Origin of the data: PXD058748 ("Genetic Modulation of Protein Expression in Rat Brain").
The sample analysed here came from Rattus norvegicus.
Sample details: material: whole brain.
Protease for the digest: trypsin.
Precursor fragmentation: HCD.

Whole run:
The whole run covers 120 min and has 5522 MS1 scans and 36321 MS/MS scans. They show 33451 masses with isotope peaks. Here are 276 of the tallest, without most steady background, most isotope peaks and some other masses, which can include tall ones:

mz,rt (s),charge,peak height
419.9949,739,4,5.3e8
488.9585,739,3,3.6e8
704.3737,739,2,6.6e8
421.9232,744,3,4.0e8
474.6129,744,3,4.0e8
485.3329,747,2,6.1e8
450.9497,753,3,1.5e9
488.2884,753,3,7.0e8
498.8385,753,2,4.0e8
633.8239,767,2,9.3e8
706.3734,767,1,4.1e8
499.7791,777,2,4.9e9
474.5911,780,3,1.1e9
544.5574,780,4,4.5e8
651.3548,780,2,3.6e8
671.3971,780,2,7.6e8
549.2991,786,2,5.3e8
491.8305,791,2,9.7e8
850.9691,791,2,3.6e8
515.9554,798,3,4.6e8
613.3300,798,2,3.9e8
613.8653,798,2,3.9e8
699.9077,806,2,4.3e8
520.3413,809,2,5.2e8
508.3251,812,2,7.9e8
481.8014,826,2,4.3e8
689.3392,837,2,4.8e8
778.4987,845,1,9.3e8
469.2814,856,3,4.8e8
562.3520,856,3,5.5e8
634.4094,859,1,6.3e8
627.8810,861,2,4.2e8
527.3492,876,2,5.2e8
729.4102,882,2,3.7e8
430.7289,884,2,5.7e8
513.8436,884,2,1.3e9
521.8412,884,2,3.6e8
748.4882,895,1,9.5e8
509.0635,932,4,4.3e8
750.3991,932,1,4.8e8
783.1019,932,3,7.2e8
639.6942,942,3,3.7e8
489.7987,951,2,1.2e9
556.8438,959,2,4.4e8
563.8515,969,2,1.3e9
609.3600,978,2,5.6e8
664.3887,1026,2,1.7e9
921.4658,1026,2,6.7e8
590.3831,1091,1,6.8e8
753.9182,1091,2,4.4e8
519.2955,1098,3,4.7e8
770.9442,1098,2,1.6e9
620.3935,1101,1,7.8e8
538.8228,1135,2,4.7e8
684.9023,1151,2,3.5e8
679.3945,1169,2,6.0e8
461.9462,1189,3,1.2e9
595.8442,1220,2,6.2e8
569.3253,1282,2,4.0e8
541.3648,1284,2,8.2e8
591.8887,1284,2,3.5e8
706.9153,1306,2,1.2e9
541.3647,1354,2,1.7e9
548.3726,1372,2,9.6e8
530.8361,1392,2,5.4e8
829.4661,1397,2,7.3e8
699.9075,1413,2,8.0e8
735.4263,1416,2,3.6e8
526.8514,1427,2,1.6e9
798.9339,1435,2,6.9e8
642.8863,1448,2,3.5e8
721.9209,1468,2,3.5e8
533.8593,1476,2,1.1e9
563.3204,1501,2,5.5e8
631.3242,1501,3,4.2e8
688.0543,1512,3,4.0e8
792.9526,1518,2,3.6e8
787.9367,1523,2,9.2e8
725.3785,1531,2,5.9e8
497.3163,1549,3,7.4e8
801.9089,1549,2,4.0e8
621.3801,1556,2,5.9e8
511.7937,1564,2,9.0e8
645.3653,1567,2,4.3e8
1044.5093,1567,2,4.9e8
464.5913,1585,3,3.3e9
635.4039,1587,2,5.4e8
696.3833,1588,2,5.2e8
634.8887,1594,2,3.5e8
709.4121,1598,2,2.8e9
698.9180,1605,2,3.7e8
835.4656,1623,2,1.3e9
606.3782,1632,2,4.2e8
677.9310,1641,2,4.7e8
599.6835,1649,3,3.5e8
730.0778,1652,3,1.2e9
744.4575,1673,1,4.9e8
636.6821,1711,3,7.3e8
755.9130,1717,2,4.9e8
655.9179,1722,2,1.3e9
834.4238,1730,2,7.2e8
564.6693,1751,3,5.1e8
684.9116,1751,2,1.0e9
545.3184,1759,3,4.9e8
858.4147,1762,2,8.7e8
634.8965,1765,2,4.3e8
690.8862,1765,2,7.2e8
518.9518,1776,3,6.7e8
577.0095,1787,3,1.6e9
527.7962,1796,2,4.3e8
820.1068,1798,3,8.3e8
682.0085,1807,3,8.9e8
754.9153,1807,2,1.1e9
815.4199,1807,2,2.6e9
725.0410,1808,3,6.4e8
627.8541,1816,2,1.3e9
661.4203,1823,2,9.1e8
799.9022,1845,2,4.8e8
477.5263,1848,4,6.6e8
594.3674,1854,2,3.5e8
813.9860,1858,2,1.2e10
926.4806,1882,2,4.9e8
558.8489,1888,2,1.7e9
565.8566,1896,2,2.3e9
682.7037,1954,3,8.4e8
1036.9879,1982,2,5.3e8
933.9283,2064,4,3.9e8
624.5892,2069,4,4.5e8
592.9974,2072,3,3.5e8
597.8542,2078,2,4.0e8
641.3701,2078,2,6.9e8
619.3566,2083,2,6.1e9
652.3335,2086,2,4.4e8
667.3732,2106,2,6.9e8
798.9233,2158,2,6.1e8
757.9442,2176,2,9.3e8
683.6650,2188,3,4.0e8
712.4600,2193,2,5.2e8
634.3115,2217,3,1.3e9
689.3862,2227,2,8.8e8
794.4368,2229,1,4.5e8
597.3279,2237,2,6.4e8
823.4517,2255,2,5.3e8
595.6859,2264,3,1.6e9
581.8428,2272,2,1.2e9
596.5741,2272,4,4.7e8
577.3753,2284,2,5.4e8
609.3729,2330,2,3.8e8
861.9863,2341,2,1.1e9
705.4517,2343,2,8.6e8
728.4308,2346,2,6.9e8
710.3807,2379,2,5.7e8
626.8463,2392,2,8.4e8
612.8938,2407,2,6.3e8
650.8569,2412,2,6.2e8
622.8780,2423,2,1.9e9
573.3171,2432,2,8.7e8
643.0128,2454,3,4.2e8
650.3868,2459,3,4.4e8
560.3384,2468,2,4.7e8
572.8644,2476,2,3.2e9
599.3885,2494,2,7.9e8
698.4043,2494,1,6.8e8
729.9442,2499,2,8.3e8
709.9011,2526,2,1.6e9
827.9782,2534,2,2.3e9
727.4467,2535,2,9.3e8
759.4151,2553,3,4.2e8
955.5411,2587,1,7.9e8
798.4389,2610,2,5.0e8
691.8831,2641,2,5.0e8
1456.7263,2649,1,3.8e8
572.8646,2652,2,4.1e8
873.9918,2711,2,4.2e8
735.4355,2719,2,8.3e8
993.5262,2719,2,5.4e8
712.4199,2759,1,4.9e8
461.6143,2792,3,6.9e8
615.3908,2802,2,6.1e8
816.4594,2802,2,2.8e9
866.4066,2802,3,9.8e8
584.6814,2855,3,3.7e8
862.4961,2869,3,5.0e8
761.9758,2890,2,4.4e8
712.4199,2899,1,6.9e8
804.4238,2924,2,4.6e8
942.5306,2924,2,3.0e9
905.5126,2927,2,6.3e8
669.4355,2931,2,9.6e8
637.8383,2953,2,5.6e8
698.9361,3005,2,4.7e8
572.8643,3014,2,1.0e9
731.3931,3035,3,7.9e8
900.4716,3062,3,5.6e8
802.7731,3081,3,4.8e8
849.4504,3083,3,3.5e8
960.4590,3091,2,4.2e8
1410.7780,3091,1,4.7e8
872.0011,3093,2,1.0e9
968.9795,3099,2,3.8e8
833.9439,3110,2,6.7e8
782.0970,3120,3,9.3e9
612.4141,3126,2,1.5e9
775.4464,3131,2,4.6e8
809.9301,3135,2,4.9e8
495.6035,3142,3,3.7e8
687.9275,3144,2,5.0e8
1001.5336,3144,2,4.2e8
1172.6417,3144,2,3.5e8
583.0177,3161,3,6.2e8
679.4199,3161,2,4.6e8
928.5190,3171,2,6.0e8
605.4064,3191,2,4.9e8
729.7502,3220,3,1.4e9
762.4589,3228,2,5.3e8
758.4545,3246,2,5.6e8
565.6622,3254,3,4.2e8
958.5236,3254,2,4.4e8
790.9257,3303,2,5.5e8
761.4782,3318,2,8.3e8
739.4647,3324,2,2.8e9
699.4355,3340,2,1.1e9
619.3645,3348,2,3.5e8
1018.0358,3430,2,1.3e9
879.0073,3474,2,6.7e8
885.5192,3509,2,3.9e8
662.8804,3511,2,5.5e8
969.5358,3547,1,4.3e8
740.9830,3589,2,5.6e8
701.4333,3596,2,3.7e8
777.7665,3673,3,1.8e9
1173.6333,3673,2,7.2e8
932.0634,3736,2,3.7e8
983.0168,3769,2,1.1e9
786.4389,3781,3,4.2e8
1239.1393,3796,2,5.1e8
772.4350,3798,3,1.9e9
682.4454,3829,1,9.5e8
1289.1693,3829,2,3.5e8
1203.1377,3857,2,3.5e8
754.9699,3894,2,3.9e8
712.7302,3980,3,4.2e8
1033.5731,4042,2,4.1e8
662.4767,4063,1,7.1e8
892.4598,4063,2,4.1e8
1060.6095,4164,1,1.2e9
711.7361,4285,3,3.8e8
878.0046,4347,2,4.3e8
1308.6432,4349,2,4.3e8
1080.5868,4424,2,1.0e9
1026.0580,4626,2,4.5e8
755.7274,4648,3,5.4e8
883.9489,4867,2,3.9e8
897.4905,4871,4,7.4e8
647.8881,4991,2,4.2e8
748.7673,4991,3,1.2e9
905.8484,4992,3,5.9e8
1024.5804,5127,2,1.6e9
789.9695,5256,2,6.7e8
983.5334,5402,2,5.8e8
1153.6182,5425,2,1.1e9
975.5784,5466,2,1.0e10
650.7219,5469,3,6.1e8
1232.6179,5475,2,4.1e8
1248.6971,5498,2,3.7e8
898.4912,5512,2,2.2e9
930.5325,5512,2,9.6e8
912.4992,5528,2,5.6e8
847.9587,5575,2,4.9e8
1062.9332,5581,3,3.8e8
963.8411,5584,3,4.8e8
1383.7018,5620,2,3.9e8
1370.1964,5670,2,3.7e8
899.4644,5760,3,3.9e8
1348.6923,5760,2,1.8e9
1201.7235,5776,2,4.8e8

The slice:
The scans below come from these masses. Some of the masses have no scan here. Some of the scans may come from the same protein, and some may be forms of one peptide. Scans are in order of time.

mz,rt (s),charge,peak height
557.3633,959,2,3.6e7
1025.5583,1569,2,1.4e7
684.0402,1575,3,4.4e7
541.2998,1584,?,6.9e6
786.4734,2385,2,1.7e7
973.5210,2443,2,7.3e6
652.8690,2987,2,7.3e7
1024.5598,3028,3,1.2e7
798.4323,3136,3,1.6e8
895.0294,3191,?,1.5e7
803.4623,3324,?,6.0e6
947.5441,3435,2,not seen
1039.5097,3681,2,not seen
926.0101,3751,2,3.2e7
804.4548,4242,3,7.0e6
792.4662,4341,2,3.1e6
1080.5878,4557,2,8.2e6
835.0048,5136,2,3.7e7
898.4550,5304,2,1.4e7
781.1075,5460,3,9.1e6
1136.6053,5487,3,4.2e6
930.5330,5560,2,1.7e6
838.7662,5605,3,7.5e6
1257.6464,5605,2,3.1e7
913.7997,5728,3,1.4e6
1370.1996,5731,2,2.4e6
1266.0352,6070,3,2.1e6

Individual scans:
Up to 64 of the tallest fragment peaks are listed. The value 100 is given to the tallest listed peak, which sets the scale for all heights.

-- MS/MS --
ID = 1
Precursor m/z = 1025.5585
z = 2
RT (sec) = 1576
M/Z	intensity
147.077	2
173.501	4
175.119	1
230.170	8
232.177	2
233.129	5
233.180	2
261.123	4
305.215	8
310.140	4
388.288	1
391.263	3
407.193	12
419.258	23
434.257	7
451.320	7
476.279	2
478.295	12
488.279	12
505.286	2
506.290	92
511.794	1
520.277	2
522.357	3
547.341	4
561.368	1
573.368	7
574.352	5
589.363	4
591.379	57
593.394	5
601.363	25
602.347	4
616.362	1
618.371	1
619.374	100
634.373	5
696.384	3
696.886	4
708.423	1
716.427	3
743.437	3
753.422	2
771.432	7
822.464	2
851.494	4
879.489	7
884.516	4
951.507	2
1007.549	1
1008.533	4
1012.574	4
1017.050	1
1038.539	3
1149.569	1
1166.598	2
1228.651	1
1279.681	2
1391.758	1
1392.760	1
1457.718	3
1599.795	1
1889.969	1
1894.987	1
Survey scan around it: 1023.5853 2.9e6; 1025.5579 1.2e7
First choice: [TMTpro]-ELSHLQSENDAAK[TMTpro] (prob. 90%)
Source protein: Kinesin heavy chain isoform 5A (Kif5a, Q6QLM7)
Fragment annotation: whole tag = 305.215, b1 = 434.257, y1 = 451.320, y2 = 522.357, b2 = 547.341, y3 = 593.394, b3-H2O = 616.362, b3 = 634.373, y4 = 708.423, a4 = 743.437, b4-H2O = 753.422, b4 = 771.432, y5 = 822.464, b5 = 884.516, y6 = 951.507, b6 = 1012.574, precursor-NH3(2+) = 1017.050, y7 = 1038.539, y8-NH3 = 1149.569, y8 = 1166.598, b8 = 1228.651, y9 = 1279.681, b10 = 1457.718, b12 = 1599.795

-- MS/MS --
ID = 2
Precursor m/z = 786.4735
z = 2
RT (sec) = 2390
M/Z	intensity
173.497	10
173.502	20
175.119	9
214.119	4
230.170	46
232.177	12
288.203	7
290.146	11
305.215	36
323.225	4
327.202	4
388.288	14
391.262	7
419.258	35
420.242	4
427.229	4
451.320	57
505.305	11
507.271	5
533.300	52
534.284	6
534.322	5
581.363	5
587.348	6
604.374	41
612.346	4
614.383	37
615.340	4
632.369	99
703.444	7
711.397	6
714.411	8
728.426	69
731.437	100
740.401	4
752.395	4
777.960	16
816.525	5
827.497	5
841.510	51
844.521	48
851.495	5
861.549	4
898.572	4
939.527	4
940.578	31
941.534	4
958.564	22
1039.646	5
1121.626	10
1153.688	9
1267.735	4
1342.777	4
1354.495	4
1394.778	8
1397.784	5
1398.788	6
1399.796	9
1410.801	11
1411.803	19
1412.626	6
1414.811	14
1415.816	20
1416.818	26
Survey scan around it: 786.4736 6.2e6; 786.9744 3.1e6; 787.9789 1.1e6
First choice: [TMTpro]-NNVVINYK[TMTpro] (prob. 99%)
Source protein: Pre-mRNA-processing-splicing factor 8 (Prpf8, G3V6H2)
Fragment annotation: int. NV = 214.119, whole tag = 305.215, int. VIN = 327.202, a1 = 391.262, b1 = 419.258, y1 = 451.320, a2 = 505.305, b2 = 533.300, a3 = 604.374, y2 = 614.383, b3-NH3 = 615.340, b3 = 632.369, a4 = 703.444, y3-NH3 = 711.397, b4-NH3 = 714.411, y3 = 728.426, b4 = 731.437, precursor-NH3(2+) = 777.960, a5 = 816.525, b5-NH3 = 827.497, y4 = 841.510, b5 = 844.521, y5 = 940.578, b6-NH3 = 941.534, b6 = 958.564, y6 = 1039.646, b7 = 1121.626, y7 = 1153.688

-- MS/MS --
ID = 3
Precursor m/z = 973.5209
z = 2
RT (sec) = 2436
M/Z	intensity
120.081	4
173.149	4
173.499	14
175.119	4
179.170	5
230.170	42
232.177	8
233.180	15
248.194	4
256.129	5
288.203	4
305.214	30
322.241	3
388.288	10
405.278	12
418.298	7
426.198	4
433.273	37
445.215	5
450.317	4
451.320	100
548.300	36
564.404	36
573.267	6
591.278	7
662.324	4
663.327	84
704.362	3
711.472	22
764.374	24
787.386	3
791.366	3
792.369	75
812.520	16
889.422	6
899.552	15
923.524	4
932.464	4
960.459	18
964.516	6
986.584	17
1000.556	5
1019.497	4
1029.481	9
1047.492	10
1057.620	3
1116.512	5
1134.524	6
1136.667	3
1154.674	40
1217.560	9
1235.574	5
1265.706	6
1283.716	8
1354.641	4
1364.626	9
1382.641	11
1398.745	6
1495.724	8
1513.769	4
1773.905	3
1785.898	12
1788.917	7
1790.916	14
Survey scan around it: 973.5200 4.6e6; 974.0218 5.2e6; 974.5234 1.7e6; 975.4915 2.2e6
First choice: [TMTpro]-QDDEPASSTFIK[TMTpro] (prob. 99%)
Source protein: Small ribosomal subunit protein uS15m (Mrps15, Q5XI37)
Fragment annotation: Imm-F = 120.081, int. PAS = 256.129, whole tag = 305.214, a1 = 405.278, b1 = 433.273, y1 = 451.320, b2 = 548.300, y2 = 564.404, int. PASSTF = 591.278, b3 = 663.327, y3 = 711.472, a4 = 764.374, b4 = 792.369, y4 = 812.520, b5 = 889.422, y5 = 899.552, a6 = 932.464, b6 = 960.459, precursor-H2O(2+) = 964.516, y6 = 986.584, a7 = 1019.497, b7-H2O = 1029.481, b7 = 1047.492, y7 = 1057.620, b8-H2O = 1116.512, b8 = 1134.524, y8-H2O = 1136.667, y8 = 1154.674, b9-H2O = 1217.560, b9 = 1235.574, y9-H2O = 1265.706, y9 = 1283.716, a10 = 1354.641, b10-H2O = 1364.626, b10 = 1382.641, y10 = 1398.745, b11 = 1495.724, y11 = 1513.769

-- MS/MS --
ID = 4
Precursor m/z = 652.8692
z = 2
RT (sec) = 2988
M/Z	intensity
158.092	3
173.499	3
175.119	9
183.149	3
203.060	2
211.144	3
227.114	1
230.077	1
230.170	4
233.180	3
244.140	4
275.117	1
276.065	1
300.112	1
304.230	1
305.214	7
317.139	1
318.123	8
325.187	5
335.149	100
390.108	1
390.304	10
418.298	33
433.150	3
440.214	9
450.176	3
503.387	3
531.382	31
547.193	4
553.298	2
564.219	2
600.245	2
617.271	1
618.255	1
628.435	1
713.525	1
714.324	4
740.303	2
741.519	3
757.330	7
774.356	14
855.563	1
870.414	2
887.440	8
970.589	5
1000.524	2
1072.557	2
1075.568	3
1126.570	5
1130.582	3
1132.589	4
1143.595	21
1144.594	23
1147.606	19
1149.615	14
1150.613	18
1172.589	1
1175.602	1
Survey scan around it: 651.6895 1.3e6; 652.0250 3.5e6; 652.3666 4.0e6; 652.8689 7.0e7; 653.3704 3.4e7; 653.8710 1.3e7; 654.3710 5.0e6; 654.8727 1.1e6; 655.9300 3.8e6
First choice: [TMTpro]-LLPLNDC[Carbamidomethyl]R (prob. 99%)
Source protein: Cofilin 2, muscle (Predicted), isoform CRA_b (Cfl2, A6HBL2)
Fragment annotation: y1-NH3 = 158.092, y1 = 175.119, int. LP-CO = 183.149, int. LP = 211.144, int. ND = 230.077, int. DC[Carbamidomethyl] = 276.065, whole tag = 305.214, y2-H2O = 317.139, y2-NH3 = 318.123, int. PLN = 325.187, y2 = 335.149, int. NDC[Carbamidomethyl] = 390.108, a1 = 390.304, b1 = 418.298, y3-NH3 = 433.150, int. PLND = 440.214, y3 = 450.176, a2 = 503.387, b2 = 531.382, y4-NH3 = 547.193, y4 = 564.219, int. PLNDC[Carbamidomethyl] = 600.245, b3 = 628.435, a4 = 713.525, b4 = 741.519, y6-NH3 = 757.330, y6 = 774.356, b5 = 855.563, y7-NH3 = 870.414, y7 = 887.440, b6 = 970.589

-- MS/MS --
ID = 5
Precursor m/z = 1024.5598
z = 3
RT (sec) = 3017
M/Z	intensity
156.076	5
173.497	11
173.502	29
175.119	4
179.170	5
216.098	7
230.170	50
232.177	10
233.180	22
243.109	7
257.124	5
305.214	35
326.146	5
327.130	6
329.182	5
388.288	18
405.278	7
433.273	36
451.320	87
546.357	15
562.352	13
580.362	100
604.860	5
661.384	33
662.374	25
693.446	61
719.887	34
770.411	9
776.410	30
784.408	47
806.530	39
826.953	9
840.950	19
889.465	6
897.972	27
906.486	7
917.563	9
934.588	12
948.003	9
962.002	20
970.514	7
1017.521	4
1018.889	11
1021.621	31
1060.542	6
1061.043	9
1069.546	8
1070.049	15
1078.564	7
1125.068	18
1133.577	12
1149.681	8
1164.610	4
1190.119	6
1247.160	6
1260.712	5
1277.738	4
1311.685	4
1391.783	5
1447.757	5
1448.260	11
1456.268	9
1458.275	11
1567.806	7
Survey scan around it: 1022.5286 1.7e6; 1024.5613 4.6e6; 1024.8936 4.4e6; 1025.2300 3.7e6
First choice: [TMTpro]-QLDDK[TMTpro]DDEINQQSQLIEK[TMTpro] (prob. 99%)
Source protein: Kinesin heavy chain isoform 5A (Kif5a, Q6QLM7)
Fragment annotation: int. QS = 216.098, int. NQ = 243.109, int. QQ = 257.124, whole tag = 305.214, int. SQL = 329.182, a1 = 405.278, b1 = 433.273, y1 = 451.320, b2 = 546.357, y2-H2O = 562.352, y2 = 580.362, b5(2+) = 604.860, b3 = 661.384, b6(2+) = 662.374, y3 = 693.446, b7(2+) = 719.887, b4 = 776.410, b8(2+) = 784.408, y4 = 806.530, b9(2+) = 840.950, b10-NH3(2+) = 889.465, b10(2+) = 897.972, y5-NH3 = 917.563, y5 = 934.588, b11(2+) = 962.002, b12-NH3(2+) = 1017.521, precursor-NH3(3+) = 1018.889, y6 = 1021.621, b13-H2O(2+) = 1060.542, b13-H2O(2+) M+1 = 1061.043, b13(2+) = 1069.546, b13(2+) M+1 = 1070.049, b14-NH3(2+) = 1125.068, b14(2+) = 1133.577, y7 = 1149.681, b15(2+) = 1190.119, y8-NH3 = 1260.712, y8 = 1277.738, y17-NH3(2+) = 1311.685, y9 = 1391.783, b8 = 1567.806

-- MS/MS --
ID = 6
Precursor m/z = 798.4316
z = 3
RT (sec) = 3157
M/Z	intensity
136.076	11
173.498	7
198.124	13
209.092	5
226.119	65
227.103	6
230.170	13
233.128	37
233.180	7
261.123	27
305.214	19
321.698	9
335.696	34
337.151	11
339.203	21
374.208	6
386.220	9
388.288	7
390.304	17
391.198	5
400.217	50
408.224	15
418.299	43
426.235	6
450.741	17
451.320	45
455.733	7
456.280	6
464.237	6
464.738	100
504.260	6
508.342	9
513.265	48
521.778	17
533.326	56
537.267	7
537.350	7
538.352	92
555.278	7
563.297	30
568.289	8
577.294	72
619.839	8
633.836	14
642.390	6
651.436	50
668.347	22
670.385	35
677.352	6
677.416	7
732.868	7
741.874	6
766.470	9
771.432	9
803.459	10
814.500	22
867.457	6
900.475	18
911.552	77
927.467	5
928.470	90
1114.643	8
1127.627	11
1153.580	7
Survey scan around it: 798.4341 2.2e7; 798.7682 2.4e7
First choice: [TMTpro]-LDHEEPQLSEPYLSK[TMTpro] (prob. 99%)
Source protein: Ganglioside-induced differentiation-associated protein 1-like 1 (Gdap1l1, B4F774)
Fragment annotation: Imm-Y = 136.076, int. PQ-CO = 198.124, int. EP-H2O = 209.092, int. PQ = 226.119, int. EP = 227.103, int. PY-CO = 233.128, int. PY = 261.123, whole tag = 305.214, b3(2+) = 335.696, int. PQL = 339.203, int. PYL = 374.208, a1 = 390.304, b4(2+) = 400.217, b1 = 418.299, int. PQLS = 426.235, y1 = 451.320, b5-H2O(2+) = 455.733, y5(2+) = 456.280, b5(2+) = 464.738, b6-H2O(2+) = 504.260, b6(2+) = 513.265, b2 = 533.326, y2 = 538.352, int. PQLSE = 555.278, b7-H2O(2+) = 568.289, b7(2+) = 577.294, b8(2+) = 633.836, a3 = 642.390, y3 = 651.436, b9-H2O(2+) = 668.347, b3 = 670.385, b9(2+) = 677.352, b10-H2O(2+) = 732.868, b10(2+) = 741.874, y4 = 814.500, a5 = 900.475, y5 = 911.552, b5 = 928.470, y7 = 1127.627, b7 = 1153.580

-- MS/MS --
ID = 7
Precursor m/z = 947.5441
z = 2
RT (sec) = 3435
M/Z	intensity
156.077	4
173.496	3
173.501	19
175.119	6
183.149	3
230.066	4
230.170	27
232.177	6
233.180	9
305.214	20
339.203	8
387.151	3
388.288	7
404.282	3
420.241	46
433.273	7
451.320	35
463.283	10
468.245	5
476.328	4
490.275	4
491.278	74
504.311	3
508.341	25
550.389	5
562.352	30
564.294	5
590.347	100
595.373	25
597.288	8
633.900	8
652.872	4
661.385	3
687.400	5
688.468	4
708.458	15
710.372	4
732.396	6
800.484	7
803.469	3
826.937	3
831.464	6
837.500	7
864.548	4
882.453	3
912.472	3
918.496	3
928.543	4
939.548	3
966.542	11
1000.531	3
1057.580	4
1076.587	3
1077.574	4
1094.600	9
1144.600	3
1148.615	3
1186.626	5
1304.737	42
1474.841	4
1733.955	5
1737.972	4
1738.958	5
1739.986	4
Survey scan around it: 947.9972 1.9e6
First choice: [TMTpro]-DAVPLQEELSGK[TMTpro] (prob. 99%)
Source protein: FYVE and coiled-coil domain-containing protein 1 (Fyco1, D3Z9D2)
Fragment annotation: whole tag = 305.214, int. PLQ = 339.203, int. QEE = 387.151, b1 = 420.241, y1 = 451.320, a2 = 463.283, int. PLQE = 468.245, b2 = 491.278, y2 = 508.341, a3 = 562.352, b3 = 590.347, y3 = 595.373, int. PLQEE = 597.288, y9(2+) = 652.872, b4 = 687.400, y4 = 708.458, int. PLQEEL = 710.372, b5 = 800.484, y5 = 837.500, b6 = 928.543, y6 = 966.542, b7 = 1057.580, y7-H2O = 1076.587, y7-NH3 = 1077.574, y7 = 1094.600, b8 = 1186.626, y9 = 1304.737, y11 = 1474.841

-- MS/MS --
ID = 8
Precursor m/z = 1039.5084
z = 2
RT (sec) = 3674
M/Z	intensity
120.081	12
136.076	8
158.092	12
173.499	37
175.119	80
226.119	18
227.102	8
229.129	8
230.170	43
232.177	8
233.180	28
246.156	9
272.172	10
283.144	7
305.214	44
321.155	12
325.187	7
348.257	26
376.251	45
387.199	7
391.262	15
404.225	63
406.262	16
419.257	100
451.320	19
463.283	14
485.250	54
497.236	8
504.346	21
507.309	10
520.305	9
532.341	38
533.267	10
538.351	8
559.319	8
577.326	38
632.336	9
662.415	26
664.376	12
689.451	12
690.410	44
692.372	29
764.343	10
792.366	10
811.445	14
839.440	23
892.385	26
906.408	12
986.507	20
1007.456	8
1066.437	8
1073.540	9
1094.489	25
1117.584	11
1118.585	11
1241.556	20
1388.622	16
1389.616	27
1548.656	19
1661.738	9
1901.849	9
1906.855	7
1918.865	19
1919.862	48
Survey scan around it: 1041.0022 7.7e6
First choice: [TMTpro]-ASGGLPQVGDEYDFYR (prob. 99%)
Source protein: Exosome complex component 10 (Exosc10, D4A1X2)
Fragment annotation: Imm-F = 120.081, Imm-Y = 136.076, y1-NH3 = 158.092, y1 = 175.119, whole tag = 305.214, y2-NH3 = 321.155, int. PQV = 325.187, a1 = 348.257, b1 = 376.251, b2 = 463.283, y3 = 485.250, int. PQVGD = 497.236, b3 = 520.305, b4-H2O = 559.319, b4 = 577.326, a5 = 662.415, b5 = 690.410, y6 = 892.385, y11 = 1388.622

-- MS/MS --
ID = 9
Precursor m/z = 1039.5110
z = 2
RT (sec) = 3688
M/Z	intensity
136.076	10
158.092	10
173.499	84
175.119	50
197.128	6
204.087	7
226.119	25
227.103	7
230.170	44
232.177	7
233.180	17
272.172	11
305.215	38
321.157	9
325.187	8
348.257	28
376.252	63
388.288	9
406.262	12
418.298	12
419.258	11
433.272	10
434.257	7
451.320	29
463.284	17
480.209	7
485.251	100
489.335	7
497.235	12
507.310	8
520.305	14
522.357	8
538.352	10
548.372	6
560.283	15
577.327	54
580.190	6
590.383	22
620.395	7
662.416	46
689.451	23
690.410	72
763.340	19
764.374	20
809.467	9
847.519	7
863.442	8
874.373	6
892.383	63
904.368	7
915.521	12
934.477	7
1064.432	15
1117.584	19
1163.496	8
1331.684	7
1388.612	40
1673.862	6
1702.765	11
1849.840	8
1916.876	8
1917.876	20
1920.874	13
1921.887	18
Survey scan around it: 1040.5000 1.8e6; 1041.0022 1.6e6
Same precursor as scan 8 and at about the same time. Shared peaks include scan 8's b2, b3, b4, b5, y1, y3, y6 and y11.
First choice: [TMTpro]-ASGGLPQVGDEYDFYR (prob. 99%)
Source protein: Exosome complex component 10 (Exosc10, D4A1X2)
Fragment annotation: Imm-Y = 136.076, y1-NH3 = 158.092, y1 = 175.119, int. PQ = 226.119, whole tag = 305.215, y2-NH3 = 321.157, int. PQV = 325.187, a1 = 348.257, b1 = 376.252, b2 = 463.284, y3 = 485.251, int. PQVGD = 497.235, b3 = 520.305, b4 = 577.327, a5 = 662.416, b5 = 690.410, y5 = 763.340, y6-H2O = 874.373, y6 = 892.383, b7 = 915.521, y8 = 1064.432, y9 = 1163.496, y11 = 1388.612, y15 = 1702.765
Further peaks fit a co-eluting peptide: [TMTpro]-TTLQVDTLNTELAAER (2+), giving b2 = 507.310, b3 = 620.395, b5 = 847.519, y10 = 1117.584, y12 = 1331.684, y15 = 1673.862

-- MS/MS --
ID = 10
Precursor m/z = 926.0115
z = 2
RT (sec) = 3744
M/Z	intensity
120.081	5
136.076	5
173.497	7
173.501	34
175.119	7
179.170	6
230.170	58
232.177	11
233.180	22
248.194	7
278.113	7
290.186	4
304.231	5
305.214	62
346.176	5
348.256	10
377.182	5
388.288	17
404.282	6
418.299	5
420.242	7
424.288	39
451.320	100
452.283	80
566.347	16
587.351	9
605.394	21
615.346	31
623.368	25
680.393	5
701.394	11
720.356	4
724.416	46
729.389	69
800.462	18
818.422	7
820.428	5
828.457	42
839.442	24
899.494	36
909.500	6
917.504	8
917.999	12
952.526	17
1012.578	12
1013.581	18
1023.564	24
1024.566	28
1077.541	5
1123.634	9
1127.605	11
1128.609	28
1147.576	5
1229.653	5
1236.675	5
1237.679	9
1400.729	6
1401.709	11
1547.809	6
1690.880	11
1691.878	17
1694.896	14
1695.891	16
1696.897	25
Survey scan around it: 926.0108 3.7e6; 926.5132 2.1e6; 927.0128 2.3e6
First choice: [TMTpro]-FYNVALDTGDK[TMTpro] (prob. 99%)
Source protein: Cysteine sulfinic acid decarboxylase (Csad, Q64611)
Fragment annotation: Imm-F = 120.081, Imm-Y = 136.076, int. YN = 278.113, whole tag = 305.214, int. YNV = 377.182, a1 = 424.288, y1 = 451.320, b1 = 452.283, y2 = 566.347, a2 = 587.351, b2 = 615.346, y3 = 623.368, a3 = 701.394, y4 = 724.416, b3 = 729.389, a4 = 800.462, b4 = 828.457, y5 = 839.442, b5 = 899.494, precursor-NH3(2+) = 917.504, precursor-NH3(2+) M+1 = 917.999, y6 = 952.526, b6 = 1012.578, y7 = 1023.564, y7 M+1 = 1024.566, b7 = 1127.605, y9 = 1236.675

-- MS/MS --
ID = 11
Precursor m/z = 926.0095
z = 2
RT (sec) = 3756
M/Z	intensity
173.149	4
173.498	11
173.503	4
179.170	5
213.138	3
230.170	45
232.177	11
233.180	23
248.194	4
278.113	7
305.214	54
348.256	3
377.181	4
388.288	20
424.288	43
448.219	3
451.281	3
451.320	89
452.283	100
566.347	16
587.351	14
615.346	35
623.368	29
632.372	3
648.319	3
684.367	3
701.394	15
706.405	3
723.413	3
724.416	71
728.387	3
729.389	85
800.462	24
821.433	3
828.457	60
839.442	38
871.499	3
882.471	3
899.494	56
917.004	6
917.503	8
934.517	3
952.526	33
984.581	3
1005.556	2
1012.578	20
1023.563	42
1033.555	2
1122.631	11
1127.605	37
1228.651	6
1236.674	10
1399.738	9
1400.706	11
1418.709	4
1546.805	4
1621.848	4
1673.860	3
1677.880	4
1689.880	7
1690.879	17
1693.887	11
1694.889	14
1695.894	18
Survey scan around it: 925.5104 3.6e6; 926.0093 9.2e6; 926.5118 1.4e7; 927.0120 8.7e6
The same precursor as scan 10 and at about the same time. Shared peaks include scan 10's y1, y2, y3, y4, y5, y6, y7 and y9.
First choice: [TMTpro]-FYNVALDTGDK[TMTpro] (prob. 99%)
Source protein: Cysteine sulfinic acid decarboxylase (Csad, Q64611)
Fragment annotation: int. YN = 278.113, whole tag = 305.214, int. YNV = 377.181, a1 = 424.288, int. YNVA = 448.219, y1 = 451.320, b1 = 452.283, y2 = 566.347, a2 = 587.351, b2 = 615.346, y3 = 623.368, a3 = 701.394, y4-H2O = 706.405, y4 = 724.416, b3 = 729.389, a4 = 800.462, y5-H2O = 821.433, b4 = 828.457, y5 = 839.442, a5 = 871.499, b5-NH3 = 882.471, b5 = 899.494, precursor-H2O(2+) = 917.004, precursor-NH3(2+) = 917.503, y6-H2O = 934.517, y6 = 952.526, a6 = 984.581, y7-H2O = 1005.556, b6 = 1012.578, y7 = 1023.563, y8 = 1122.631, b7 = 1127.605, b8 = 1228.651, y9 = 1236.674, y10 = 1399.738, b10 = 1400.706

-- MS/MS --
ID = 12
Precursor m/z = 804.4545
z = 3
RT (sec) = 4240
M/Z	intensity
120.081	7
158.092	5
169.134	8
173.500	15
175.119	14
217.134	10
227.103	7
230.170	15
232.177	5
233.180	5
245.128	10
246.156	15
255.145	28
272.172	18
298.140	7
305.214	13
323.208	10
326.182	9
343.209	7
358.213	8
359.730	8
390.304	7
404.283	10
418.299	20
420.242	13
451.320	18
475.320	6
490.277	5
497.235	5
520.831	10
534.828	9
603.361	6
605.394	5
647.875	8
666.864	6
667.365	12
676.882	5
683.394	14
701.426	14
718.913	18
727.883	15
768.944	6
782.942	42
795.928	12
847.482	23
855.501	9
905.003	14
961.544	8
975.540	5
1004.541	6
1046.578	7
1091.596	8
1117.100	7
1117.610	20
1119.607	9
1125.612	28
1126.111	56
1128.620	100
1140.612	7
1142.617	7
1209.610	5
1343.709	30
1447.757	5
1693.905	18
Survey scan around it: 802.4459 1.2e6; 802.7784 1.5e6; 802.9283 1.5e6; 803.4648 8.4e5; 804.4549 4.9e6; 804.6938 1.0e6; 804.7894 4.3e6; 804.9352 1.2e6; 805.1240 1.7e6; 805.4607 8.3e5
First choice: [TMTpro]-VASRPGPVPEAAQPFLFAPR (prob. 99%)
Source protein: Myosin heavy chain 14 (Myh14, A0A8I6A9A3)
Fragment annotation: Imm-F = 120.081, y1-NH3 = 158.092, y1 = 175.119, int. PF-CO = 217.134, int. PE = 227.103, int. PF = 245.128, y2-NH3 = 255.145, y2 = 272.172, int. PEA = 298.140, whole tag = 305.214, y3-NH3 = 326.182, y3 = 343.209, int. PFL = 358.213, b4(2+) = 359.730, b1 = 404.283, b2 = 475.320, y4 = 490.277, int. PEAAQ = 497.235, b8(2+) = 534.828, y5 = 603.361, b10(2+) = 647.875, b11(2+) = 683.394, b4-NH3 = 701.426, b12(2+) = 718.913, b13(2+) = 782.942, y7 = 847.482, b6-NH3 = 855.501, b15(2+) = 905.003, b16(2+) = 961.544, y8 = 975.540, y19(2+) = 1004.541, y9 = 1046.578, y10 = 1117.610, y12 = 1343.709, y16 = 1693.905

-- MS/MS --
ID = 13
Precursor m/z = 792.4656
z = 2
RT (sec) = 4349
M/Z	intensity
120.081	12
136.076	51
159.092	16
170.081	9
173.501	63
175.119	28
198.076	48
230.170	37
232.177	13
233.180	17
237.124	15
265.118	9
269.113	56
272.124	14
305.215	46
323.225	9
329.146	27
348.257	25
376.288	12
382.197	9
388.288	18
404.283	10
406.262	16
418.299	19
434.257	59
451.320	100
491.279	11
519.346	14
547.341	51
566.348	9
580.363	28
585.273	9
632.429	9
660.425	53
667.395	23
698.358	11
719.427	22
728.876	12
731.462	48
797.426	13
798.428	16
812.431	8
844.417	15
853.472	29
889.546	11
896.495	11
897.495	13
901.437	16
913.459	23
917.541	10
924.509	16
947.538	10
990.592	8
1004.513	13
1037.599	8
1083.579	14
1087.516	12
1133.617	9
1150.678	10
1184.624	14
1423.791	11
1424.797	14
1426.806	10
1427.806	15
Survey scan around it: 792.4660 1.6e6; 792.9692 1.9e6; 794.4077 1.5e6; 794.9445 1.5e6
First choice: [TMTpro]-ELLAWTDK[TMTpro] (prob. 99%)
Source protein: Gem-interacting protein (Gmip, D3ZA46)
Fragment annotation: Imm-W = 159.092, whole tag = 305.215, a1 = 406.262, b1 = 434.257, y1 = 451.320, a2 = 519.346, b2 = 547.341, y2 = 566.348, a3 = 632.429, b3 = 660.425, y3 = 667.395, b4 = 731.462, y4 = 853.472, a5 = 889.546, b5 = 917.541, y5 = 924.509, y6 = 1037.599, b7 = 1133.617, y7 = 1150.678

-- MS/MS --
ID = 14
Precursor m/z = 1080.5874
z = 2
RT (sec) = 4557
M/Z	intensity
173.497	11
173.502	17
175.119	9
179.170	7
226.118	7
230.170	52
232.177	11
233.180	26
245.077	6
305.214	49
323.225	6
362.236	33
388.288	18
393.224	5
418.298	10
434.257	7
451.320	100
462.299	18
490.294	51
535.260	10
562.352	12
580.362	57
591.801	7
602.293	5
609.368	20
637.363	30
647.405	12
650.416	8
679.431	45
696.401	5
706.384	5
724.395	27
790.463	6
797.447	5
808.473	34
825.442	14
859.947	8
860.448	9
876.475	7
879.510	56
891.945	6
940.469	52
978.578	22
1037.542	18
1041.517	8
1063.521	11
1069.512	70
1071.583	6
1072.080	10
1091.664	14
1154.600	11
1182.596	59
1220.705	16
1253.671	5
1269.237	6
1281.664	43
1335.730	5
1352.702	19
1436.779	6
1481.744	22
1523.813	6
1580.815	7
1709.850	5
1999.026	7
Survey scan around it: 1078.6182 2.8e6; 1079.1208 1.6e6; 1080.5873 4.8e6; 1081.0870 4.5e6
First choice: [TMTpro]-GQFSTDELVAEVEK[TMTpro] (prob. 99%)
Source protein: Clathrin heavy chain 1 (Cltc, P11442)
Fragment annotation: int. DE = 245.077, whole tag = 305.214, b1 = 362.236, y1 = 451.320, a2 = 462.299, b2 = 490.294, y2-H2O = 562.352, y2 = 580.362, a3 = 609.368, b3 = 637.363, y3 = 679.431, a4 = 696.401, b4-H2O = 706.384, b4 = 724.395, y4-H2O = 790.463, a5 = 797.447, y4 = 808.473, b5 = 825.442, y5 = 879.510, b6 = 940.469, y6 = 978.578, a7 = 1041.517, b7 = 1069.512, precursor-H2O(2+) = 1071.583, precursor-NH3(2+) = 1072.080, y7 = 1091.664, a8 = 1154.600, b8 = 1182.596, y8 = 1220.705, a9 = 1253.671, b9 = 1281.664, y9 = 1335.730, b10 = 1352.702, y10 = 1436.779, b11 = 1481.744, y11 = 1523.813, b12 = 1580.815, b13 = 1709.850

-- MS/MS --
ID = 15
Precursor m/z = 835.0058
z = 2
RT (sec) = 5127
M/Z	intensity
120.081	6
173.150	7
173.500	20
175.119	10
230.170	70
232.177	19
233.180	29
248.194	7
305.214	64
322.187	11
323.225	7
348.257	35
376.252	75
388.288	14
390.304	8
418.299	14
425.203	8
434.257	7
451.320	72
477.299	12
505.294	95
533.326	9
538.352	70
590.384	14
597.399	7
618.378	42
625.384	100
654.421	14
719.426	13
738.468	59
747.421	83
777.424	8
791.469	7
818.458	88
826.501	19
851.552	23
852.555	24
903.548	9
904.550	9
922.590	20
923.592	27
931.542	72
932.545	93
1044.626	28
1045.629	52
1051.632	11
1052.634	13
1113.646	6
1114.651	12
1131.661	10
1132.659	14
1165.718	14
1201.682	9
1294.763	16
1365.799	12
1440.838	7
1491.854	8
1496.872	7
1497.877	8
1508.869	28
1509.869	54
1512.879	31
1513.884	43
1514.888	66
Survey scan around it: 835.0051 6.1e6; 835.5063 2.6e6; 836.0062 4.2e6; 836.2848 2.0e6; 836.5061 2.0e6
First choice: [TMTpro]-AELEALLSSK[TMTpro] (prob. 99%)
Source protein: Myosin heavy chain 14 (Myh14, A0A8I6A9A3)
Fragment annotation: whole tag = 305.214, a1 = 348.257, b1 = 376.252, y1 = 451.320, a2 = 477.299, b2 = 505.294, y2 = 538.352, a3 = 590.384, b3 = 618.378, y3 = 625.384, a4 = 719.426, y4 = 738.468, b4 = 747.421, b5 = 818.458, y5 = 851.552, y5 M+1 = 852.555, a6 = 903.548, a6 M+1 = 904.550, y6 = 922.590, b6 = 931.542, b7 = 1044.626, y7 = 1051.632, y7 M+1 = 1052.634, b8-H2O = 1113.646, b8 = 1131.661, b8 M+1 = 1132.659

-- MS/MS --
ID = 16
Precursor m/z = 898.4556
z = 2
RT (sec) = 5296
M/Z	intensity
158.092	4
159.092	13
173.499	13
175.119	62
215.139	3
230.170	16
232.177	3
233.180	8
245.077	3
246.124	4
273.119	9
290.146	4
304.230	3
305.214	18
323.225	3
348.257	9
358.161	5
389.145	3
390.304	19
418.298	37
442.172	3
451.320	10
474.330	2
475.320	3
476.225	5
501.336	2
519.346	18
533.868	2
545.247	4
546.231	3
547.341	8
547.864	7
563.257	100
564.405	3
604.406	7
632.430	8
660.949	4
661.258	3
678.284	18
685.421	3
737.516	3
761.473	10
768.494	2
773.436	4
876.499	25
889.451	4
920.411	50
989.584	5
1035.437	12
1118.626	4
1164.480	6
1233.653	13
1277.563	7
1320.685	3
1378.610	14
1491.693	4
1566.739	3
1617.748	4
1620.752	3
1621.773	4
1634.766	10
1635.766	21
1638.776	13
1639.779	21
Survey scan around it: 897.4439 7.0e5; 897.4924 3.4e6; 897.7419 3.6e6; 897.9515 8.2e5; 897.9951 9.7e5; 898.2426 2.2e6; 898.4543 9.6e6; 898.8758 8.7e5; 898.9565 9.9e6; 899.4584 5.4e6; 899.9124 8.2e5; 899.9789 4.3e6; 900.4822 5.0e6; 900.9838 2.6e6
First choice: [TMTpro]-LTLEDLEDSWDR (prob. 99%)
Source protein: Pre-mRNA-processing-splicing factor 8 (Prpf8, G3V6H2)
Fragment annotation: y1-NH3 = 158.092, Imm-W = 159.092, y1 = 175.119, int. TL = 215.139, int. ED = 245.077, y2-NH3 = 273.119, y2 = 290.146, whole tag = 305.214, int. LED = 358.161, int. DSW = 389.145, a1 = 390.304, b1 = 418.298, y3 = 476.225, b2-H2O = 501.336, b2 = 519.346, y4-H2O = 545.247, y4-NH3 = 546.231, y4 = 563.257, b3 = 632.430, y5-NH3 = 661.258, y5 = 678.284, b4 = 761.473, b5 = 876.499, precursor-H2O(2+) = 889.451, y7 = 920.411, b6 = 989.584, y8 = 1035.437, b7 = 1118.626, y9 = 1164.480, b8 = 1233.653, y10 = 1277.563, b9 = 1320.685, y11 = 1378.610

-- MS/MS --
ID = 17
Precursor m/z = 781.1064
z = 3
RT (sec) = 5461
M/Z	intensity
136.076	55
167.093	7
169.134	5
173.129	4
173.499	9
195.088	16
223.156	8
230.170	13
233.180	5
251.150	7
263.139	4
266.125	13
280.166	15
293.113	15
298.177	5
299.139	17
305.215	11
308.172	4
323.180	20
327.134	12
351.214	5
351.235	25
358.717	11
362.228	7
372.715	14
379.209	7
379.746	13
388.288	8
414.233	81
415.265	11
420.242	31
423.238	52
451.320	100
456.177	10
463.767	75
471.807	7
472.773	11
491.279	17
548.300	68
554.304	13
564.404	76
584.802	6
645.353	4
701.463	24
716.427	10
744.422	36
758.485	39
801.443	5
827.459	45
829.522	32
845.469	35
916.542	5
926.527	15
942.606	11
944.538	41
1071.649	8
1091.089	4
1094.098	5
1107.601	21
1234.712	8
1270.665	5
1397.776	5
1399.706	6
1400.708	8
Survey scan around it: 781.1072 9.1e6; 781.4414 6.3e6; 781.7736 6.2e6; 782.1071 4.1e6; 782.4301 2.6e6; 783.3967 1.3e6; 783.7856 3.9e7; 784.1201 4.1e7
First choice: [TMTpro]-DAGPVTVYYEIAGHLK[TMTpro] (prob. 99%)
Source protein: Nuclear pore membrane glycoprotein 210 (Nup210, P11654)
Fragment annotation: Imm-Y = 136.076, int. GH-CO = 167.093, int. GH = 195.088, int. HL-CO = 223.156, int. HL = 251.150, int. VY = 263.139, int. AGH = 266.125, int. PVT-H2O = 280.166, int. YE = 293.113, int. PVT = 298.177, int. YY-CO = 299.139, whole tag = 305.215, int. GHL = 308.172, int. YY = 327.134, y3(2+) = 351.235, int. IAGH = 379.209, y4(2+) = 379.746, y5(2+) = 415.265, b1 = 420.242, y1 = 451.320, int. YYE = 456.177, y6(2+) = 471.807, b2 = 491.279, b3 = 548.300, y2 = 564.404, b4 = 645.353, y3 = 701.463, a5 = 716.427, b5 = 744.422, y4 = 758.485, b6-H2O = 827.459, y5 = 829.522, b6 = 845.469, a7 = 916.542, b7-H2O = 926.527, y6 = 942.606, b7 = 944.538, y7 = 1071.649, b8 = 1107.601, y8 = 1234.712, b9 = 1270.665, y9 = 1397.776, b10 = 1399.706, b10 M+1 = 1400.708

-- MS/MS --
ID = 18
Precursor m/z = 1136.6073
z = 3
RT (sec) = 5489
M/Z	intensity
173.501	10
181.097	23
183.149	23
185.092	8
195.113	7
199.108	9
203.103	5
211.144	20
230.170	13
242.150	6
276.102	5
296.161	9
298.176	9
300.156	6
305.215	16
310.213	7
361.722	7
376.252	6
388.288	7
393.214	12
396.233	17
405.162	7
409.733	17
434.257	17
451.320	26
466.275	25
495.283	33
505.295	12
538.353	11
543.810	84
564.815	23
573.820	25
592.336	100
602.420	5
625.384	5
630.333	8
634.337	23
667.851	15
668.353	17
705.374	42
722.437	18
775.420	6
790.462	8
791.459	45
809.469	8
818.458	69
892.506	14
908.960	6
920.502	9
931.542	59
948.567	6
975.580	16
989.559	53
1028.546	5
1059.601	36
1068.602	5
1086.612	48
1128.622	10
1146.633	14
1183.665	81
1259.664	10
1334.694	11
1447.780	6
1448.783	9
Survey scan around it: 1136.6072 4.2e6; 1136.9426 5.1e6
First choice: [TMTpro]-EAEALLQSMGLTTDSPIVPPPM[Oxidation]SPSSK[TMTpro] (prob. 99%)
Source protein: Isoform 2B of Cytoplasmic dynein 1 intermediate chain 2 (Dync1i2, Q62871-2) (or a close relative)
Fragment annotation: int. SMG = 276.102, int. SPI = 298.176, whole tag = 305.215, int. PIV = 310.213, y4(2+) = 361.722, y5-H2O(2+) = 396.233, int. TTDS = 405.162, b1 = 434.257, y1 = 451.320, b2 = 505.295, y2 = 538.353, y3 = 625.384, b3 = 634.337, b4 = 705.374, y4 = 722.437, a5 = 790.462, y5-H2O = 791.459, y5 = 809.469, b5 = 818.458, y6-CH4SO = 892.506, b6 = 931.542, y7-CH4SO = 989.559, y17-H2O(2+) = 1028.546, b7 = 1059.601, y8-CH4SO = 1086.612, b8-H2O = 1128.622, b8 = 1146.633, y9-CH4SO = 1183.665, b9-H2O = 1259.664, b10 = 1334.694, b11 = 1447.780, b11 M+1 = 1448.783

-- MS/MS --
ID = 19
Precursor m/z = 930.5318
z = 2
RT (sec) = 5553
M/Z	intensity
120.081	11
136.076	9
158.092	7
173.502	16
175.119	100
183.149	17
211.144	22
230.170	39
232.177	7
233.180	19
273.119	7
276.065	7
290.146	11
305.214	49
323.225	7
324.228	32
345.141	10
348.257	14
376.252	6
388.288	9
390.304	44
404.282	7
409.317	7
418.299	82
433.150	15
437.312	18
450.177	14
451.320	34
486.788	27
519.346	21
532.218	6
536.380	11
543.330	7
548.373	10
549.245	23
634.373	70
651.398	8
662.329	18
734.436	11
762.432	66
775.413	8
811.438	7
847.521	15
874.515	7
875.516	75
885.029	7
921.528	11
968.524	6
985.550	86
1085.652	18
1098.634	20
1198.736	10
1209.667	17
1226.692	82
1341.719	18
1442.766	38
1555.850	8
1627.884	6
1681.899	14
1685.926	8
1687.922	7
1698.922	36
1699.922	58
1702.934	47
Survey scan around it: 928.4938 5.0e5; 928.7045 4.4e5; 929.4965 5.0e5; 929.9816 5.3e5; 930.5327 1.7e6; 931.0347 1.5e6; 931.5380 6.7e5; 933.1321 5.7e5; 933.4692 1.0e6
First choice: [TMTpro]-LTDQLPLIIVC[Carbamidomethyl]DR (prob. 99%)
Source protein: Clathrin heavy chain 1 (Cltc, P11442)
Fragment annotation: y1-NH3 = 158.092, y1 = 175.119, int. LP-CO = 183.149, int. LP = 211.144, y2-NH3 = 273.119, int. C[Carbamidomethyl]D = 276.065, y2 = 290.146, whole tag = 305.214, int. LPL = 324.228, int. TDQ = 345.141, a1 = 390.304, b1 = 418.299, y3-NH3 = 433.150, int. LPLI = 437.312, y3 = 450.177, b2 = 519.346, y4-NH3 = 532.218, int. PLIIV = 536.380, y4 = 549.245, b3 = 634.373, y5 = 662.329, a4 = 734.436, b4 = 762.432, y6 = 775.413, a5 = 847.521, b5 = 875.516, precursor-H2O(2+) = 921.528, y8-NH3 = 968.524, y8 = 985.550, b7 = 1085.652, y9 = 1098.634, b8 = 1198.736, y10-NH3 = 1209.667, y10 = 1226.692, y11 = 1341.719, y12 = 1442.766

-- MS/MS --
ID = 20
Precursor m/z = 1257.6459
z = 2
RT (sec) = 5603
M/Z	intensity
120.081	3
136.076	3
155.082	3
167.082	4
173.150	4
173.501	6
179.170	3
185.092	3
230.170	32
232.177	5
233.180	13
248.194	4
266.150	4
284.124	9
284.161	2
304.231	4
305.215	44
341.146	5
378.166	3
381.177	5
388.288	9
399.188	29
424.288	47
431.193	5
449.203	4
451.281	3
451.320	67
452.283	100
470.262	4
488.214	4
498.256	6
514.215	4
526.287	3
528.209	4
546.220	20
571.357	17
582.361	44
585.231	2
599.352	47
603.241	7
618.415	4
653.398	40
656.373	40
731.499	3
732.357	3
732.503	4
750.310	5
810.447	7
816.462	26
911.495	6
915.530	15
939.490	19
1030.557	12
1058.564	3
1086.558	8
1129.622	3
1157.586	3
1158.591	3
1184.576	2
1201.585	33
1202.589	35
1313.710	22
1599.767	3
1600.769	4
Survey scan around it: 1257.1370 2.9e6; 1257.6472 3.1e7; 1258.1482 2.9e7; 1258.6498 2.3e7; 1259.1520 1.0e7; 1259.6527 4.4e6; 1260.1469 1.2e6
First choice: [TMTpro]-FFGPGEFDPSVDVYAMK[TMTpro] (prob. 99%)
Source protein: Phosphatidylinositol 5-phosphate 4-kinase type-2 beta (Pip4k2b, O88377)
Fragment annotation: Imm-F = 120.081, Imm-Y = 136.076, int. GP = 155.082, int. PS-H2O = 167.082, int. PS = 185.092, int. PSV-H2O = 266.150, int. PGE = 284.124, int. PSV = 284.161, whole tag = 305.215, int. GPGE = 341.146, int. DVY = 378.166, int. DPSV = 399.188, a1 = 424.288, int. PGEF = 431.193, int. DVYA = 449.203, y1 = 451.320, b1 = 452.283, int. PSVDV = 498.256, int. PGEFD = 546.220, a2 = 571.357, y2 = 582.361, b2 = 599.352, y3 = 653.398, b3 = 656.373, b5 = 810.447, y4 = 816.462, a6 = 911.495, y5 = 915.530, b6 = 939.490, y6 = 1030.557, a7 = 1058.564, b7 = 1086.558, y7 = 1129.622, b8 = 1201.585, b8 M+1 = 1202.589, y9 = 1313.710, b12 = 1599.767, b12 M+1 = 1600.769

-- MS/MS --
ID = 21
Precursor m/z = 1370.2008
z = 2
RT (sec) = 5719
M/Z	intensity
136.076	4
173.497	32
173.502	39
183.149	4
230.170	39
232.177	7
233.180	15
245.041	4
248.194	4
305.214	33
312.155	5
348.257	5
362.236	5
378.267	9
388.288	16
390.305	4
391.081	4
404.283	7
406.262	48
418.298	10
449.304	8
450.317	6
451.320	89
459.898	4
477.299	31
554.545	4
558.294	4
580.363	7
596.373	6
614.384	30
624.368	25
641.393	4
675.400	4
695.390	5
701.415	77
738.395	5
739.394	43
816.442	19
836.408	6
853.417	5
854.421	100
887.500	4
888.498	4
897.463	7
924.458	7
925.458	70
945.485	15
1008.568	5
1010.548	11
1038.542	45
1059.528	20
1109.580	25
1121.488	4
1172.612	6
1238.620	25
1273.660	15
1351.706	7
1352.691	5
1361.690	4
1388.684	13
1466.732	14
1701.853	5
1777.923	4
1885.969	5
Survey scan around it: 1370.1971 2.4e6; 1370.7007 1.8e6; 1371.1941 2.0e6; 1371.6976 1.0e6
First choice: [TMTpro]-TAFDDAIAELDTLNEDSYK[TMTpro] (prob. 99%)
Source protein: 14-3-3 protein gamma (Ywhag, P61983)
Fragment annotation: Imm-Y = 136.076, whole tag = 305.214, a1 = 378.267, b1 = 406.262, a2 = 449.304, y1 = 451.320, b2 = 477.299, a3 = 596.373, y2 = 614.384, b3 = 624.368, y3 = 701.415, b4 = 739.394, y4 = 816.442, b5-H2O = 836.408, b5 = 854.421, a6 = 897.463, b6 = 925.458, y5 = 945.485, a7 = 1010.548, b7 = 1038.542, y6 = 1059.528, b8 = 1109.580, y7 = 1172.612, b9 = 1238.620, y8 = 1273.660, b10 = 1351.706, precursor-NH3(2+) = 1361.690, y9 = 1388.684, b11 = 1466.732, y12 = 1701.853, y14 = 1885.969

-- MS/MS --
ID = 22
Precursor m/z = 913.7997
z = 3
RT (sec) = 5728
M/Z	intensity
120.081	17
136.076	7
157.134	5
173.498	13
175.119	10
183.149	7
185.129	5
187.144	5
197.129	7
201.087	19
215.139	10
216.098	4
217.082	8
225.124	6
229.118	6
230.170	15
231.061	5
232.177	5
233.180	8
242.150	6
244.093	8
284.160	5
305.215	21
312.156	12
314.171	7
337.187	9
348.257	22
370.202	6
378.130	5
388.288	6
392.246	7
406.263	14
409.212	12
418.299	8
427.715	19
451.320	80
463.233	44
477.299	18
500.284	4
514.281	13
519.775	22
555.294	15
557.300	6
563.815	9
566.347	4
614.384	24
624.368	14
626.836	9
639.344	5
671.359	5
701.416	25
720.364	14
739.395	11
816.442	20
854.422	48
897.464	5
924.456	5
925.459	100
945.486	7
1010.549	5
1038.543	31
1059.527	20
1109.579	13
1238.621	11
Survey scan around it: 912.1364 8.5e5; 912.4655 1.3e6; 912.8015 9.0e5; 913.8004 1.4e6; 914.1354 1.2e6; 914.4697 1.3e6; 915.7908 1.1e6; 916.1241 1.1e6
Same neutral mass as scan 21, at another charge and at about the same time. The peaks in common include that scan's b8, b9, y1, y2, y3, y4, y5 and y6.
First choice: [TMTpro]-TAFDDAIAELDTLNEDSYK[TMTpro] (prob. 99%)
Source protein: 14-3-3 protein gamma (Ywhag, P61983)
Fragment annotation: Imm-F = 120.081, Imm-Y = 136.076, int. AI-CO = 157.134, int. AI = 185.129, int. TL-CO = 187.144, int. TL-H2O = 197.129, int. AE = 201.087, int. TL = 215.139, int. NE-CO = 216.098, int. DT = 217.082, int. LD = 229.118, int. DD = 231.061, int. NE = 244.093, whole tag = 305.215, int. IAE = 314.171, int. FDD = 378.130, b1 = 406.263, y1 = 451.320, b2 = 477.299, y2 = 614.384, b3 = 624.368, y3 = 701.416, b4 = 739.395, y4 = 816.442, b5 = 854.422, a6 = 897.464, b6 = 925.459, y5 = 945.486, a7 = 1010.549, b7 = 1038.543, y6 = 1059.527, b8 = 1109.579, b9 = 1238.621

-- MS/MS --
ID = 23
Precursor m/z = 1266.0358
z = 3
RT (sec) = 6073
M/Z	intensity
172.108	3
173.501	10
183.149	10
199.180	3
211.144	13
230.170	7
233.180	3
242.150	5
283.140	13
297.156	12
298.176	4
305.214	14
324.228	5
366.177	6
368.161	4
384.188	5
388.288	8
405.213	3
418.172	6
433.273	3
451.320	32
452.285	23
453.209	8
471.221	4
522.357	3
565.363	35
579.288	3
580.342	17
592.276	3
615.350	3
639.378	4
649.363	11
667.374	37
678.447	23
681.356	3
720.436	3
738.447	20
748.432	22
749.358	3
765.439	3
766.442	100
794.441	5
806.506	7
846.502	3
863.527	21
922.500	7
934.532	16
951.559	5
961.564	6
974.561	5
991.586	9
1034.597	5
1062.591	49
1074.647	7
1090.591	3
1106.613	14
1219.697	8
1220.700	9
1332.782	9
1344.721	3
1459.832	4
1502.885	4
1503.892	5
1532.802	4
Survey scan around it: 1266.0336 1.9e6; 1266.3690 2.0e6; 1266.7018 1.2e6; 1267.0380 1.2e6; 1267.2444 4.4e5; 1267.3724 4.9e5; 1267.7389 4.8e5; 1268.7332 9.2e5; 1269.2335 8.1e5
First choice: [TMTpro]-FQSVPAQPGQTSPLLQYFGILLDQGQLNK[TMTpro] (prob. 99%)
Source protein: Clathrin heavy chain 1 (Cltc, P11442)
Fragment annotation: int. PL-CO = 183.149, int. PL = 211.144, int. LQ = 242.150, int. QPG = 283.140, int. PAQ = 297.156, int. SPL = 298.176, whole tag = 305.214, int. PLL = 324.228, int. YFG = 368.161, int. PGQT = 384.188, int. LQY = 405.213, y1 = 451.320, b1 = 452.285, int. PGQTS = 471.221, y2 = 565.363, int. PAQPGQ = 579.288, b2 = 580.342, int. PLLQY = 615.350, a3 = 639.378, b3-H2O = 649.363, b3 = 667.374, y3 = 678.447, a4 = 738.447, b4-H2O = 748.432, b4 = 766.442, y4 = 806.506, y5-NH3 = 846.502, y5 = 863.527, b6 = 934.532, y6-NH3 = 974.561, y6 = 991.586, a7 = 1034.597, b7 = 1062.591, y7 = 1106.613, y8 = 1219.697, y8 M+1 = 1220.700, y9 = 1332.782, b10 = 1344.721, y11 = 1502.885, y11 M+1 = 1503.892, b12 = 1532.802

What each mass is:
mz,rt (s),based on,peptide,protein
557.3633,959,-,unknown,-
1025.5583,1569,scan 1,[TMTpro]-ELSHLQSENDAAK[TMTpro],Kif5a
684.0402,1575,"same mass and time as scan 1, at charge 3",[TMTpro]-ELSHLQSENDAAK[TMTpro],Kif5a
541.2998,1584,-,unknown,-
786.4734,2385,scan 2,[TMTpro]-NNVVINYK[TMTpro],Prpf8
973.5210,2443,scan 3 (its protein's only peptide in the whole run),[TMTpro]-QDDEPASSTFIK[TMTpro],Mrps15 (rests on one peptide)
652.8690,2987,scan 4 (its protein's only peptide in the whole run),[TMTpro]-LLPLNDC[Carbamidomethyl]R,Cfl2 (rests on one peptide)
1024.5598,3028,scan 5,[TMTpro]-QLDDK[TMTpro]DDEINQQSQLIEK[TMTpro],Kif5a
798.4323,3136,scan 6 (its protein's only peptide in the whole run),[TMTpro]-LDHEEPQLSEPYLSK[TMTpro],Gdap1l1 (rests on one peptide)
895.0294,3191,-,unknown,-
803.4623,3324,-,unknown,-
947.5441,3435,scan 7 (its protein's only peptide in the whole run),[TMTpro]-DAVPLQEELSGK[TMTpro],Fyco1 (rests on one peptide)
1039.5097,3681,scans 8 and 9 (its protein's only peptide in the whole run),[TMTpro]-ASGGLPQVGDEYDFYR,Exosc10 (rests on one peptide)
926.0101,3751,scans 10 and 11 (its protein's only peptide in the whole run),[TMTpro]-FYNVALDTGDK[TMTpro],Csad (rests on one peptide)
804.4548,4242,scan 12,[TMTpro]-VASRPGPVPEAAQPFLFAPR,Myh14
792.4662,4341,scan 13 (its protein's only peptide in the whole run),[TMTpro]-ELLAWTDK[TMTpro],Gmip (rests on one peptide)
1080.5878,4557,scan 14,[TMTpro]-GQFSTDELVAEVEK[TMTpro],Cltc
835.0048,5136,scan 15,[TMTpro]-AELEALLSSK[TMTpro],Myh14
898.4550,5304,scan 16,[TMTpro]-LTLEDLEDSWDR,Prpf8
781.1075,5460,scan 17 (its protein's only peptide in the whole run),[TMTpro]-DAGPVTVYYEIAGHLK[TMTpro],Nup210 (rests on one peptide)
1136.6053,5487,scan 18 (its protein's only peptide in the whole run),[TMTpro]-EAEALLQSMGLTTDSPIVPPPM[Oxidation]SPSSK[TMTpro],Dync1i2 (or a close relative) (rests on one peptide)
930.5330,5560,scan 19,[TMTpro]-LTDQLPLIIVC[Carbamidomethyl]DR,Cltc
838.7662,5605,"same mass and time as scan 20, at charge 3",[TMTpro]-FFGPGEFDPSVDVYAMK[TMTpro],Pip4k2b
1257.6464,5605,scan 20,[TMTpro]-FFGPGEFDPSVDVYAMK[TMTpro],Pip4k2b
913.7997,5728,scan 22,[TMTpro]-TAFDDAIAELDTLNEDSYK[TMTpro],Ywhag
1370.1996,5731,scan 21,[TMTpro]-TAFDDAIAELDTLNEDSYK[TMTpro],Ywhag
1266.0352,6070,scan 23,[TMTpro]-FQSVPAQPGQTSPLLQYFGILLDQGQLNK[TMTpro],Cltc

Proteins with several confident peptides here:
- Scans 1 and 5: 2 peptides of Kinesin heavy chain isoform 5A (Kif5a, Q6QLM7). These scans cover residues 427-444 and 469-481 of its 1027 residues.
- Scans 2 and 16: 2 peptides of Pre-mRNA-processing-splicing factor 8 (Prpf8, G3V6H2). These scans cover residues 1013-1020 and 1403-1414 of its 2335 residues.
- Scans 12 and 15: 2 peptides of Myosin heavy chain 14 (Myh14, A0A8I6A9A3). These scans cover residues 13-32 and 1573-1582 of its 2041 residues.
- Scans 14, 19 and 23: 3 peptides of Clathrin heavy chain 1 (Cltc, P11442). These scans cover residues 401-429, 768-780 and 838-851 of its 1675 residues.